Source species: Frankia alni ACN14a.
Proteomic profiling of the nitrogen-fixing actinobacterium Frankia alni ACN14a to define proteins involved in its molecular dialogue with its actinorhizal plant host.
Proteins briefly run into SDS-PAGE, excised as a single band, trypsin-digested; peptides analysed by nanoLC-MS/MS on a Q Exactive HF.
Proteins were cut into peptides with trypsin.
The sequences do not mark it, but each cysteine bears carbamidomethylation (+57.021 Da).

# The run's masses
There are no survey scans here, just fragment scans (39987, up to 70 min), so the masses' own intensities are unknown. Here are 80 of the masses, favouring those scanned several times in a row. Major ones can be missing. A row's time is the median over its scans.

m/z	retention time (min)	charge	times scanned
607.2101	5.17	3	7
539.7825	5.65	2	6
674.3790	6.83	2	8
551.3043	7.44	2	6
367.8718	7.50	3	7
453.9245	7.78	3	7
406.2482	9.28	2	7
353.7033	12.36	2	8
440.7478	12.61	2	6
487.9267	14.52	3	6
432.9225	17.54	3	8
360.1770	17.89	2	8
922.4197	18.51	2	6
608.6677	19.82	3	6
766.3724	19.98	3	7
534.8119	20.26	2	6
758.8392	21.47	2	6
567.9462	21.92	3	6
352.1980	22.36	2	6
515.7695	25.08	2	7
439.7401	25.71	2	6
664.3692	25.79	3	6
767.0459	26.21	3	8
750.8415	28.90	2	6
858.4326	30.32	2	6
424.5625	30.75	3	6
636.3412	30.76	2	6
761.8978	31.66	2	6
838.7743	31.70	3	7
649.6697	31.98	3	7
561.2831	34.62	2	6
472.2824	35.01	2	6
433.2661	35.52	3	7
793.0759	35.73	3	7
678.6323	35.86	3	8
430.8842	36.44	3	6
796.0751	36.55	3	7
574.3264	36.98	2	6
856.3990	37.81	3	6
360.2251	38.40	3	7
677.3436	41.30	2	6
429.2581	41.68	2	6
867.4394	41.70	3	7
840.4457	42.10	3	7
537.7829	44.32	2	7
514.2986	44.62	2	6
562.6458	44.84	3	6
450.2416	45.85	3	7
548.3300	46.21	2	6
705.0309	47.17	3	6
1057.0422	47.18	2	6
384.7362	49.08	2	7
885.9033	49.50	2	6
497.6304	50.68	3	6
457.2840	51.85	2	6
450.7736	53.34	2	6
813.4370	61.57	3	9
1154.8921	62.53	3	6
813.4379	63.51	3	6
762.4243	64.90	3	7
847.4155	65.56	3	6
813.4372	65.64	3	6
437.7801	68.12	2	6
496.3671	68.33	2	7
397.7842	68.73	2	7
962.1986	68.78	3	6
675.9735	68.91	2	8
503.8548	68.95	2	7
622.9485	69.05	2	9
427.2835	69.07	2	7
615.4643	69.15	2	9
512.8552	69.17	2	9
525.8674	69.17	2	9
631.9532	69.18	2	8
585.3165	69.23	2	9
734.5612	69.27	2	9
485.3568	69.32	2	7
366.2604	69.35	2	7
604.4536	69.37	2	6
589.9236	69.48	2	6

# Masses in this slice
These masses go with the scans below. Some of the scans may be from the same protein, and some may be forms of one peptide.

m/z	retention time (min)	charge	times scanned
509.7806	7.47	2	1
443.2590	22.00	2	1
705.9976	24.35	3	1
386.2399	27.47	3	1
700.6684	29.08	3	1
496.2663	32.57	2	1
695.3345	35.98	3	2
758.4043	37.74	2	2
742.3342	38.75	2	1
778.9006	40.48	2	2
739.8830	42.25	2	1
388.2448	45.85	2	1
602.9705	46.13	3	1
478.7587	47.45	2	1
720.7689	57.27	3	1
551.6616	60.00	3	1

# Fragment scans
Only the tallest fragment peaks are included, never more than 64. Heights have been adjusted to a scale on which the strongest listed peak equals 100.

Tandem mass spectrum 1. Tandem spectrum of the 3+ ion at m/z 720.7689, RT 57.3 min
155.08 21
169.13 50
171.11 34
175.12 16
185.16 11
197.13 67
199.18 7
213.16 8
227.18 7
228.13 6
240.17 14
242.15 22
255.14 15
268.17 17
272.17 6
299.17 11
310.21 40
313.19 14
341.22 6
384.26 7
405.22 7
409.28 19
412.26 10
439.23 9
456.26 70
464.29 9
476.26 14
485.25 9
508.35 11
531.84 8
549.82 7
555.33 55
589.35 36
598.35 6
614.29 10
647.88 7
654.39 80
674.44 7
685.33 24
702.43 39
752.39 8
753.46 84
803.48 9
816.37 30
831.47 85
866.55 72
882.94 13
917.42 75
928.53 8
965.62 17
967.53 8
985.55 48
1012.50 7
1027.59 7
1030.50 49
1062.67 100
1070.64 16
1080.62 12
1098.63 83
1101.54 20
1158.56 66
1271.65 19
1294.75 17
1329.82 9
Fragment annotation:
y10+ 1062.67
b8+ 831.47
y7+ 753.46
b11+ 1098.63
y6+ 654.39
y8+ 866.55
y4+ 456.26
int. PV 197.13
y5+ 555.33
int. PV-CO 169.13
b10+ 985.55
int. LPV 310.21
b7+ 702.43
b6+ 589.35
int. GL 171.11
int. GP 155.08
int. PVIV 409.28
y9+ 965.62
b13+ 1294.75
int. GPI 268.17
a11+ 1070.64
y1+ 175.12
y2-NH3+ 255.14
b5+ 476.26
b11-H2O+ 1080.62
int. VI-CO 185.16
int. PIALI 508.35
int. PGLPV 464.29
a8+ 803.48
y4-NH3+ 439.23
y13+ 1329.82
int. VI 213.16
b9+ 928.53
y10++ 531.84
b13++ 647.88
int. LI 227.18
b11++ 549.82
a7+ 674.44
b4+ 405.22
int. LI-CO 199.18
b12++ 598.35
y2+ 272.17
Leading candidate: HGPIALIEPGLPVIVVVPSPR
Confidence: secure

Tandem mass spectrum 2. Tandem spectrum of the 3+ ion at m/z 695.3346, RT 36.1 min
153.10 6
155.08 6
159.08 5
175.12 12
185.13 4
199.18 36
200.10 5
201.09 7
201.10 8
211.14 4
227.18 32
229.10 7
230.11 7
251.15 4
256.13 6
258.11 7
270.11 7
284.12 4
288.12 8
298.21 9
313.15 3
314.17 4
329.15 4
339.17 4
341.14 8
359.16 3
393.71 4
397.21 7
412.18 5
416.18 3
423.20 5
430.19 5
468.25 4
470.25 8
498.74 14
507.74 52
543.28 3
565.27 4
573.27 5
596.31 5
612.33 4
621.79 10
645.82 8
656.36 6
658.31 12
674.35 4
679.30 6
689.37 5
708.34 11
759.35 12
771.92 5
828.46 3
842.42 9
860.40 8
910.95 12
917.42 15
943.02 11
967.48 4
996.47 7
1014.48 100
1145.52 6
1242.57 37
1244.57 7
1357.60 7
Fragment annotation:
y10+ 1014.48
y10++ 507.74
y12+ 1242.57
a2+ 199.18
b2+ 227.18
y9+ 917.42
y10-H2O++ 498.74
y6+ 658.31
y1+ 175.12
y7+ 759.35
y12++ 621.79
b3+ 298.21
b9+ 842.42
y8+ 860.40
y4+ 470.25
int. AES 288.12
int. PM-CO 201.10
int. AAD 258.11
int. AES-H2O 270.11
int. PM 229.10
int. SAA 230.11
y13+ 1357.60
y10-H2O+ 996.47
b7+ 656.36
y11+ 1145.52
int. PG 155.08
int. PGT 256.13
y13++ 679.30
y11++ 573.27
int. SA 159.08
int. ADP 284.12
int. AAAD 329.15
int. LAE 314.17
int. LA 185.13
int. AESA 359.16
Leading candidate: LLAESAAADPMPGTTGMGHTR
Confidence: secure

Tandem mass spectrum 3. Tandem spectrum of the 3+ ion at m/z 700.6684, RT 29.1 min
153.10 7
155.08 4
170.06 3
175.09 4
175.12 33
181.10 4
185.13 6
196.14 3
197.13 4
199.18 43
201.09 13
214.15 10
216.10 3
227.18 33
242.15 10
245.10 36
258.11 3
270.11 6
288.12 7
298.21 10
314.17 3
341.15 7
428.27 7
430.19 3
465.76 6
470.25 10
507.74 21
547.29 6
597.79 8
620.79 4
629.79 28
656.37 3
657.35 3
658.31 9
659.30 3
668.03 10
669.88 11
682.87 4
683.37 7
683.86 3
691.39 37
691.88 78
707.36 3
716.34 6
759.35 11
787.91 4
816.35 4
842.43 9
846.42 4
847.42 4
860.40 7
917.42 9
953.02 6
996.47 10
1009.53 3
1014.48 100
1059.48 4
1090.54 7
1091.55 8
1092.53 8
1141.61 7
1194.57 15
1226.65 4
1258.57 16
Compared with scan 2, the neutral mass is about 16.00 Da heavier. The peaks in common include scan 2's y1+, y4+, y6+, y7+, y8+, y9+, y10+ and y10++. Moved by the same mass, divided by the ion's charge: scan 2's y12+ to 1258.57, y12++ to 629.79.
Fragment annotation:
y10+ 1014.48
a2+ 199.18
int. PM(+15.99) 245.10
b2+ 227.18
y1+ 175.12
y12++ 629.79
y10++ 507.74
y12+ 1258.57
y12-CH4SO+ 1194.57
int. AE 201.09
y7+ 759.35
y4+ 470.25
b3+ 298.21
y10-H2O+ 996.47
b9+ 842.43
y6+ 658.31
y9+ 917.42
y12-CH4SO++ 597.79
y8+ 860.40
int. AES 288.12
int. LA 185.13
int. AES-H2O 270.11
y12-H2O++ 620.79
int. PG 155.08
int. AAD 258.11
int. LAE 314.17
Leading candidate: LLAESAAADPM(+15.99)PGTTGMGHTR
Confidence: secure

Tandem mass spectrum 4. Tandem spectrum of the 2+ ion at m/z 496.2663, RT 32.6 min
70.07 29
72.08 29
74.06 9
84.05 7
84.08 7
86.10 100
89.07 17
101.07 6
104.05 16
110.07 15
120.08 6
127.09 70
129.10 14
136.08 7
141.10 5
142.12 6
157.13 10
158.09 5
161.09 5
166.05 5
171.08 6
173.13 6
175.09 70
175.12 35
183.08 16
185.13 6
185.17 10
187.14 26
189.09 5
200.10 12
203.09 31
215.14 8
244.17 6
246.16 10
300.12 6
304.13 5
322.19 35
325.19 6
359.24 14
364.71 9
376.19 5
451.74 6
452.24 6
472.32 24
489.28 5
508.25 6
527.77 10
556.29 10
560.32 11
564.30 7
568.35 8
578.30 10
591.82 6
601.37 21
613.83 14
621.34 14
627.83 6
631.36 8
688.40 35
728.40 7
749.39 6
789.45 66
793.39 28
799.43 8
Fragment annotation:
imm L/I 86.10
a2+ 175.09
y7+ 789.45
y1+ 175.12
y6+ 688.40
b2+ 203.09
y4+ 472.32
y5+ 601.37
imm M 104.05
y3+ 359.24
int. IA-CO 157.13
y2+ 246.16
imm T 74.06
imm E-H2O 84.05
int. TS-H2O 171.08
y8-H2O++ 451.74
int. IA 185.13
y8-NH3++ 452.24
y1-NH3+ 158.09
int. TS 189.09
int. TS-CO 161.09
b3+ 304.13
Leading candidate: AMTSELIAR
Confidence: secure

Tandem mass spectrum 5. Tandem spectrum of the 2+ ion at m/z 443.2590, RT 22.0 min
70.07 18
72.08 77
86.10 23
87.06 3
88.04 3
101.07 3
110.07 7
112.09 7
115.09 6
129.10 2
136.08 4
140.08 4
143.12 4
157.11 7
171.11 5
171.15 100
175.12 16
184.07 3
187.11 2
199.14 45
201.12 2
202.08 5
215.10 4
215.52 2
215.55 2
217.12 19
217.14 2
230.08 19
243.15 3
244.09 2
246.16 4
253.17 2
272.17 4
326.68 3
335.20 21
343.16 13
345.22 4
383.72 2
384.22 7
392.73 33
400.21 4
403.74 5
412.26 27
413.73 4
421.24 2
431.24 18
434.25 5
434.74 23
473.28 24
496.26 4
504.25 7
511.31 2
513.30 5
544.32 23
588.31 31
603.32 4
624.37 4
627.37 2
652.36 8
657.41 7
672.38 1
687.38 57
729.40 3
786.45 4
Fragment annotation:
a2+ 171.15
imm V 72.08
y6+ 687.38
b2+ 199.14
y5+ 588.31
y4+ 473.28
p-NH3++ 434.74
y1+ 175.12
int. VDQ 343.16
imm R-NH3 112.09
y1-H2O+ 157.11
int. VA 171.11
int. VA-CO 143.12
int. VD 215.10
y2+ 246.16
y3+ 345.22
y7+ 786.45
imm Q 101.07
imm D 88.04
int. VD-CO 187.11
int. DQ 244.09
Leading candidate: VVVDQVAR
Confidence: probable

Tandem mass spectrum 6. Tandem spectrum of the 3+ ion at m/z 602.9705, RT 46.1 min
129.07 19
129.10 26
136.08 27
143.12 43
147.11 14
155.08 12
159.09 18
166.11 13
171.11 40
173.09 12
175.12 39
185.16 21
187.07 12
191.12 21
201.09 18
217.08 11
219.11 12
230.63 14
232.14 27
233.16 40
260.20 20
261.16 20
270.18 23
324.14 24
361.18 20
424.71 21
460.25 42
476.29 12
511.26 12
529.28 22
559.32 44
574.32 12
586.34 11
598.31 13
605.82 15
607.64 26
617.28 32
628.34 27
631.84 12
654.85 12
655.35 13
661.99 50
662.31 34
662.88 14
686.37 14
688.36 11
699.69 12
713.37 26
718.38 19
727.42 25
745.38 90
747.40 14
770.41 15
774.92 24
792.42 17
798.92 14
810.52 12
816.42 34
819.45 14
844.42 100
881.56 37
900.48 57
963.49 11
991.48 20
Fragment annotation:
b8+ 844.42
y7+ 745.38
y5+ 559.32
y4+ 460.25
y1+ 175.12
y8+ 816.42
y2+ 232.14
b6+ 628.34
b5+ 529.28
y3+ 361.18
b9+ 991.48
b5-H2O+ 511.26
y9+ 963.49
y6+ 688.36
Leading candidate: RDGVTVTDFAGEVVEGR
Confidence: secure

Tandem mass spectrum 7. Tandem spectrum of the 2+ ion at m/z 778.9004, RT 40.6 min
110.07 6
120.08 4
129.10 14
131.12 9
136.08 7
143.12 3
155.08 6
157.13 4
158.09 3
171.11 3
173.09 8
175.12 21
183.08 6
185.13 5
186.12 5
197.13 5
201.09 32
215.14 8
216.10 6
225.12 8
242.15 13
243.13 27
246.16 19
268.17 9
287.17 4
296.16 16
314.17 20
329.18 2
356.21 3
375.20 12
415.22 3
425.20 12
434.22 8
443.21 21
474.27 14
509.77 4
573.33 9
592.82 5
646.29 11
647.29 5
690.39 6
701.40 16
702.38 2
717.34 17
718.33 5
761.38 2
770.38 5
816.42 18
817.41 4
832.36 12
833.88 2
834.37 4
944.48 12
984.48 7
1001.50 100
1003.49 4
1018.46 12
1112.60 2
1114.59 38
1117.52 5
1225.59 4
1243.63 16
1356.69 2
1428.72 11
Fragment annotation:
y9+ 1001.50
y10+ 1114.59
b2+ 201.09
int. LE 243.13
y1+ 175.12
b4+ 443.21
b3+ 314.17
y2+ 246.16
y7+ 816.42
y11+ 1243.63
b3-H2O+ 296.16
y6+ 701.40
y4+ 474.27
y8+ 944.48
b4-H2O+ 425.20
y3+ 375.20
y5+ 573.33
int. LE-H2O 225.12
a2+ 173.09
int. LE-CO 215.14
b2-H2O+ 183.08
int. AL 185.13
p-NH3++ 770.38
int. AL-CO 157.13
int. IG 171.11
y1-NH3+ 158.09
int. IG-CO 143.12
Leading candidate: EALEIGQDQVVEAR
Confidence: secure
Probably co-isolated: LQSAGYTGKPTIVSVDAPDMAGR/3 at m/z 778.73, with b2+ 242.15, b3+ 329.18, y4+ 434.22, y6+ 646.29, y7+ 717.34, y10+ 1018.46, y14+ 1428.72

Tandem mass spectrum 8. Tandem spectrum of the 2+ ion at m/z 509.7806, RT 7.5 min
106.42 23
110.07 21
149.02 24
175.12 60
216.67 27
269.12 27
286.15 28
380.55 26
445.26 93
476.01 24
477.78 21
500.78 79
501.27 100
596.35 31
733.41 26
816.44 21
Fragment annotation:
p-NH3++ 501.27
y8++ 445.26
p-H2O++ 500.78
y1+ 175.12
y6+ 596.35
b2+ 286.15
b2-NH3+ 269.12
y7+ 733.41
imm H 110.07
Leading candidate: ERHPGGPLR
Confidence: probable

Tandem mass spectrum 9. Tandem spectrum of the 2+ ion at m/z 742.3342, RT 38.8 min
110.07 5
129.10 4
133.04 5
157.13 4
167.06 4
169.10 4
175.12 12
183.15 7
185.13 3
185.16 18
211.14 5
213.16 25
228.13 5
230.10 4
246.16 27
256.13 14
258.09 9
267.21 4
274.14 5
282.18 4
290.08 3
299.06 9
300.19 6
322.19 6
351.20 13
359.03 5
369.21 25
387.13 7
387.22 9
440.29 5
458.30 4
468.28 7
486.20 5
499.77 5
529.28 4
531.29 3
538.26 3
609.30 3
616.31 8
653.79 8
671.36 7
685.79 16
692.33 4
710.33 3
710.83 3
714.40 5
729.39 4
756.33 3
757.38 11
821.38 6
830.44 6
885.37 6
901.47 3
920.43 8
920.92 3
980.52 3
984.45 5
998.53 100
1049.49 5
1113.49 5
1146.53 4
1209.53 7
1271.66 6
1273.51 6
Fragment annotation:
y11++ 685.79
y1+ 175.12
y11-CH4SO++ 653.79
a2+ 183.15
y7-CH4SO+ 821.38
y7+ 885.37
y2+ 322.19
y10+ 1273.51
imm C(cam) 133.04
y8+ 984.45
y9-CH4SO+ 1049.49
b2+ 211.14
y9+ 1113.49
y6-CH4SO+ 692.33
y5+ 609.30
y6+ 756.33
y4+ 538.26
b6-H2O+ 710.33
Leading candidate: LPCEVEM(+15.99)ASEFR
Confidence: probable
Probably co-isolated: LVSSVPATISPADAR/2 at m/z 742.41, with b2+ 213.16, y2+ 246.16, b3+ 300.19, b4+ 387.22, y5+ 529.28, y6+ 616.31, y8+ 830.44, y9+ 901.47, y10+ 998.53, y13+ 1271.66

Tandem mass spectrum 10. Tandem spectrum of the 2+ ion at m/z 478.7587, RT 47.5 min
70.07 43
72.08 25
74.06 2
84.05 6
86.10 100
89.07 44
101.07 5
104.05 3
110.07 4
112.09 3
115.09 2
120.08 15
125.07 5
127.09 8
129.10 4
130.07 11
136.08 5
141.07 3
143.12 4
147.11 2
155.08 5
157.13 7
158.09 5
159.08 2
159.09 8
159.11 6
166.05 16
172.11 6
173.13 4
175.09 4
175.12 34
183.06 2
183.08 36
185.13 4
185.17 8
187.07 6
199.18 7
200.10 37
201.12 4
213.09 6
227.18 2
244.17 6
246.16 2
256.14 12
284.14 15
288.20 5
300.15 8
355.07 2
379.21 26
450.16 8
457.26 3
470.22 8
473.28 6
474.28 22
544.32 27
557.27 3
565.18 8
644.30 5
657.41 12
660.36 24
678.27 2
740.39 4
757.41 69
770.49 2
Fragment annotation:
imm L/I 86.10
y5+ 757.41
imm P 70.07
b2+ 200.10
b2-NH3+ 183.08
y1+ 175.12
y5++ 379.21
y4+ 660.36
y3+ 474.28
int. PW 284.14
int. PW-CO 256.14
imm W 159.09
int. PWW 470.22
a2+ 172.11
imm Q-NH3 84.05
y2+ 288.20
imm Q 101.07
y1-NH3+ 158.09
y5-NH3+ 740.39
imm R-NH3 112.09
y3-NH3+ 457.26
Leading candidate: AQPWWIR
Confidence: secure

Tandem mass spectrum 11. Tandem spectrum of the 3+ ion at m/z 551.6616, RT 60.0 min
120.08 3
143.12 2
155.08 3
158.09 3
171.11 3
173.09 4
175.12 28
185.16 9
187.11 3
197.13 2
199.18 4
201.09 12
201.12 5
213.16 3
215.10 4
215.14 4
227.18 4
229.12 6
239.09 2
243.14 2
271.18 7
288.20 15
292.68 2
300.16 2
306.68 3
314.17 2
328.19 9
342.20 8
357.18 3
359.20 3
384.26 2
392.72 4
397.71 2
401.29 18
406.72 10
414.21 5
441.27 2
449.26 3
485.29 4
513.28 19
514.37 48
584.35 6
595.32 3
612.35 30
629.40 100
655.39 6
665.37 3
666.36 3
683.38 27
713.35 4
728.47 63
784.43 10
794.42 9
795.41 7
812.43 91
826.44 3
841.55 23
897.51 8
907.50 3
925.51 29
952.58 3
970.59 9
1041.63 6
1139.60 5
Fragment annotation:
y5+ 629.40
b7+ 812.43
y6+ 728.47
y4+ 514.37
b5+ 612.35
b8+ 925.51
y1+ 175.12
b6+ 683.38
y7+ 841.55
b4+ 513.28
y3+ 401.29
y2+ 288.20
int. AE 201.09
b7++ 406.72
a7+ 784.43
int. EVV 328.19
y8+ 970.59
int. LV-CO 185.16
b7-H2O+ 794.42
int. ELV 342.20
a8+ 897.51
y2-NH3+ 271.18
a5+ 584.35
int. EV 229.12
a6+ 655.39
y9+ 1041.63
b3+ 414.21
b10+ 1139.60
int. EV-CO 201.12
int. LL 227.18
int. VD 215.10
int. AE-CO 173.09
int. LL-CO 199.18
b8-H2O+ 907.50
int. LV 213.16
y1-NH3+ 158.09
b5++ 306.68
int. VA 171.11
b6-H2O+ 665.37
b6-NH3+ 666.36
b5-NH3+ 595.32
y8-H2O+ 952.58
int. VD-CO 187.11
b7-H2O++ 397.71
y3-NH3+ 384.26
int. AEL 314.17
int. VA-CO 143.12
int. VAE 300.16
int. LVDL 441.27
Leading candidate: QREVVAELVDLLLR
Confidence: secure

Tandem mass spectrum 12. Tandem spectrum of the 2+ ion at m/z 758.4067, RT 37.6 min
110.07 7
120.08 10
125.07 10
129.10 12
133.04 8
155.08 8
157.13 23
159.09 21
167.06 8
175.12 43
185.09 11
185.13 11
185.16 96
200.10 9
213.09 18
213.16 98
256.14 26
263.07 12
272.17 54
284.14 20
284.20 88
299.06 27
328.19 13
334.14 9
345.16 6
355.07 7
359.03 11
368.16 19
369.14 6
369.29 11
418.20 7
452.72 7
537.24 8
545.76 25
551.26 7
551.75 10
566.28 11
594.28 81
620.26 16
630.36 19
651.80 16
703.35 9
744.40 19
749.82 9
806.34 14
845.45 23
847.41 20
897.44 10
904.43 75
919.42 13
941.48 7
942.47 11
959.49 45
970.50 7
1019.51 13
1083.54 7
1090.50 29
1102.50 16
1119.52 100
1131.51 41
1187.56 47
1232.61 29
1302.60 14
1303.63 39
Fragment annotation:
y10+ 1119.52
b2+ 213.16
a2+ 185.16
b3+ 284.20
y2+ 272.17
y9+ 959.49
y1+ 175.12
y12+ 1303.63
y11+ 1232.61
int. LA-CO 157.13
y8+ 845.45
y7+ 744.40
y6+ 630.36
y10-NH3+ 1102.50
int. LA 185.13
y10-NH3++ 551.75
imm C(cam) 133.04
y9-H2O+ 941.48
y10-H2O++ 551.26
int. AIC 345.16
Leading candidate: VLAICNTNGSTIPR
Confidence: probable
Probably co-isolated: VIDPWGGSHYVER/2 at m/z 757.88, with b3+ 328.19, y5+ 703.35, y7+ 847.41, y8+ 904.43, y9+ 1090.50, y10+ 1187.56

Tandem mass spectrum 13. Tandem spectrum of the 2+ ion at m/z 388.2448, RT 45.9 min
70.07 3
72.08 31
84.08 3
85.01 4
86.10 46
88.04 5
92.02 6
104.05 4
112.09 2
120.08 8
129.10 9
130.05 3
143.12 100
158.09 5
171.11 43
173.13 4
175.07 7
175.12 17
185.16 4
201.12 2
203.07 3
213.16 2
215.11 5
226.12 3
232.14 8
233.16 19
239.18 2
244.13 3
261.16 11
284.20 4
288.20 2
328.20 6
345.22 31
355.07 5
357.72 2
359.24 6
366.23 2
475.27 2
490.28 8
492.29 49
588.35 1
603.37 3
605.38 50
Fragment annotation:
a2+ 143.12
y5+ 605.38
y4+ 492.29
imm L/I 86.10
b2+ 171.11
y3+ 345.22
imm V 72.08
int. LF-CO 233.16
y1+ 175.12
int. LF 261.16
imm F 120.08
y2+ 232.14
y3-NH3+ 328.20
y1-NH3+ 158.09
y2-NH3+ 215.11
b3+ 284.20
int. VL-CO 185.16
y4-NH3+ 475.27
imm R-NH3 112.09
int. VL 213.16
y5-NH3+ 588.35
Leading candidate: AVLFLGR
Confidence: secure

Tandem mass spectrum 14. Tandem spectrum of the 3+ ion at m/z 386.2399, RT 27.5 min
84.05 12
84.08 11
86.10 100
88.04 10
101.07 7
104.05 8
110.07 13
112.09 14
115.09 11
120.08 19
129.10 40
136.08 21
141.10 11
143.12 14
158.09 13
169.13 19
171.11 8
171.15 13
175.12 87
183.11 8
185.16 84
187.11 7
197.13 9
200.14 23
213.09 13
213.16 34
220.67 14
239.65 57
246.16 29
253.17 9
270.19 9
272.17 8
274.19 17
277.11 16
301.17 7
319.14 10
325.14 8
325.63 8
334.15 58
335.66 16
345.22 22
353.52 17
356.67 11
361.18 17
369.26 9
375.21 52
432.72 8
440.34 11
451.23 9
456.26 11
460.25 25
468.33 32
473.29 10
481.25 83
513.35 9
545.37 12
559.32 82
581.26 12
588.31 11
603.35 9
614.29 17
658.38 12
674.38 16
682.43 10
Fragment annotation:
imm L/I 86.10
y1+ 175.12
b4+ 468.33
y2+ 246.16
y3+ 345.22
imm R-NH3 112.09
y1-NH3+ 158.09
imm Q-NH3 84.05
y5+ 588.31
y4-NH3+ 456.26
a4+ 440.34
b6+ 682.43
y4+ 473.29
imm D 88.04
b2+ 270.19
b2-NH3+ 253.17
b3+ 369.26
imm Q 101.07
Leading candidate: LRVVVDQVAR selected as M+2
Confidence: secure

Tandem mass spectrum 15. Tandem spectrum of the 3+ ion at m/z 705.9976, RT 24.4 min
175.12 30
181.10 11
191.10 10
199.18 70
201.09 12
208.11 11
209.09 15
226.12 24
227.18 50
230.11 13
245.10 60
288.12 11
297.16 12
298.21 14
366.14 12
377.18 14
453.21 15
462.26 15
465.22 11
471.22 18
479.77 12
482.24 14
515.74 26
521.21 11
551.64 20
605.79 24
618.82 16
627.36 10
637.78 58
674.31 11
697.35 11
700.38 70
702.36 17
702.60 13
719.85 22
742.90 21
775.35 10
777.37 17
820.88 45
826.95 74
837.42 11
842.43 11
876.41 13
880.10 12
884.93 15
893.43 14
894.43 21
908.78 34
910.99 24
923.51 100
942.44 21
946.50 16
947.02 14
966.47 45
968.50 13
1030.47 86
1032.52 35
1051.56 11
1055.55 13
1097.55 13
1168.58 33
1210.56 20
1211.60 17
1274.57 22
Relative to scan 3, this peptide measures about 15.99 Da heavier. The peaks in common include scan 3's b2+, b3+, b9+ and y1+. Moved by the same mass, divided by the ion's charge: that scan's y6+ to 674.31, y7+ to 775.35, y8+ to 876.41, y10+ to 1030.47, y10++ to 515.74.
Fragment annotation:
y10+ 1030.47
a2+ 199.18
y12++ 637.78
b2+ 227.18
y10-CH4SO+ 966.47
y1+ 175.12
y10++ 515.74
y12-CH4SO++ 605.79
y12+ 1274.57
y12-CH4SO+ 1210.56
y4-NH3+ 453.21
b3+ 298.21
int. SAA 230.11
y8+ 876.41
int. AES 288.12
y6+ 674.31
b9+ 842.43
y7+ 775.35
Leading candidate: LLAESAAADPM(+15.99)PGTTGM(+15.99)GHTR
Confidence: probable

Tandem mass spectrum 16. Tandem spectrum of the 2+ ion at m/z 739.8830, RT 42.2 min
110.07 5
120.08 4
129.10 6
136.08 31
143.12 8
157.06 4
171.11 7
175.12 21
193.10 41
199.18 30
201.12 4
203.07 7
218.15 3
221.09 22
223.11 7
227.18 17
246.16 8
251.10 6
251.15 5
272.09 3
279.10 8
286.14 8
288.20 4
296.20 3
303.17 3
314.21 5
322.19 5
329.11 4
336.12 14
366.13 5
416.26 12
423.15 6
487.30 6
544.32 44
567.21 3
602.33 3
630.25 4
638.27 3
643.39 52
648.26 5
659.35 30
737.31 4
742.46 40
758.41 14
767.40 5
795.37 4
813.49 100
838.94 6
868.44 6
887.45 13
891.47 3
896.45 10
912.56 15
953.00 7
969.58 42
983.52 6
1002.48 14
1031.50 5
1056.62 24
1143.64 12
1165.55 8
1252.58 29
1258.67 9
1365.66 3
Fragment annotation:
y9+ 813.49
y7+ 643.39
y6+ 544.32
y11+ 969.58
a2+ 193.10
y8+ 742.46
imm Y 136.08
y12+ 1056.62
b2+ 221.09
y1+ 175.12
y10+ 912.56
b3+ 336.12
y13+ 1143.64
y4+ 416.26
y14+ 1258.67
int. YD 279.10
int. DS 203.07
int. YD-CO 251.10
y5+ 487.30
b4+ 423.15
int. YDS 366.13
b7-H2O+ 648.26
b8+ 737.31
y2+ 288.20
b6+ 567.21
Leading candidate: GYDSSGVAVVGAGALR
Confidence: secure
Probably co-isolated: GLDYYTGTVYEAK/2 at m/z 740.35, with b2+ 171.11, y2+ 218.15, b3+ 286.14, y7+ 767.40, y8+ 868.44, y9+ 1031.50

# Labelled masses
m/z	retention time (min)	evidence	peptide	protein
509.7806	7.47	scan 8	ERHPGGPLR	Deoxyguanosinetriphosphate triphosphohydrolase (Q0RP60)
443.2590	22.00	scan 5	VVVDQVAR	Deoxyguanosinetriphosphate triphosphohydrolase (Q0RP60)
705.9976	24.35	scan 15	LLAESAAADPM(+15.99)PGTTGM(+15.99)GHTR	glmS
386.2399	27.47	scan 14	LRVVVDQVAR selected as M+2	Deoxyguanosinetriphosphate triphosphohydrolase (Q0RP60)
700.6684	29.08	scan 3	LLAESAAADPM(+15.99)PGTTGMGHTR	glmS
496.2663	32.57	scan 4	AMTSELIAR	Deoxyguanosinetriphosphate triphosphohydrolase (Q0RP60)
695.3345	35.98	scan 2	LLAESAAADPMPGTTGMGHTR	glmS
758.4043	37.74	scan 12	VLAICNTNGSTIPR	glmS
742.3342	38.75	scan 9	LPCEVEM(+15.99)ASEFR	glmS
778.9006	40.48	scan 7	EALEIGQDQVVEAR	glmS
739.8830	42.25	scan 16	GYDSSGVAVVGAGALR	glmS
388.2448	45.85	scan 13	AVLFLGR	glmS
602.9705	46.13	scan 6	RDGVTVTDFAGEVVEGR	glmS
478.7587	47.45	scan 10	AQPWWIR	Deoxyguanosinetriphosphate triphosphohydrolase (Q0RP60)
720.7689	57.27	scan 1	HGPIALIEPGLPVIVVVPSPR	glmS
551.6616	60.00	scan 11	QREVVAELVDLLLR	Deoxyguanosinetriphosphate triphosphohydrolase (Q0RP60)

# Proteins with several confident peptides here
- Scans 1, 2, 3, 6, 7, 9, 12, 13, 15 and 16: 8 peptides of Glutamine--fructose-6-phosphate aminotransferase [isomerizing] (glmS, Q0RRN6). These scans cover residues 28-43, 57-77, 251-281, 369-380, 418-431, 515-521 and 553-573 of its 661 residues.
- Scans 4, 5, 8, 10, 11 and 14: 6 peptides of Deoxyguanosinetriphosphate triphosphohydrolase (FRAAL2024, Q0RP60). These scans cover residues 193-199, 213-221, 232-240, 280-293 and 317-326 of its 348 residues.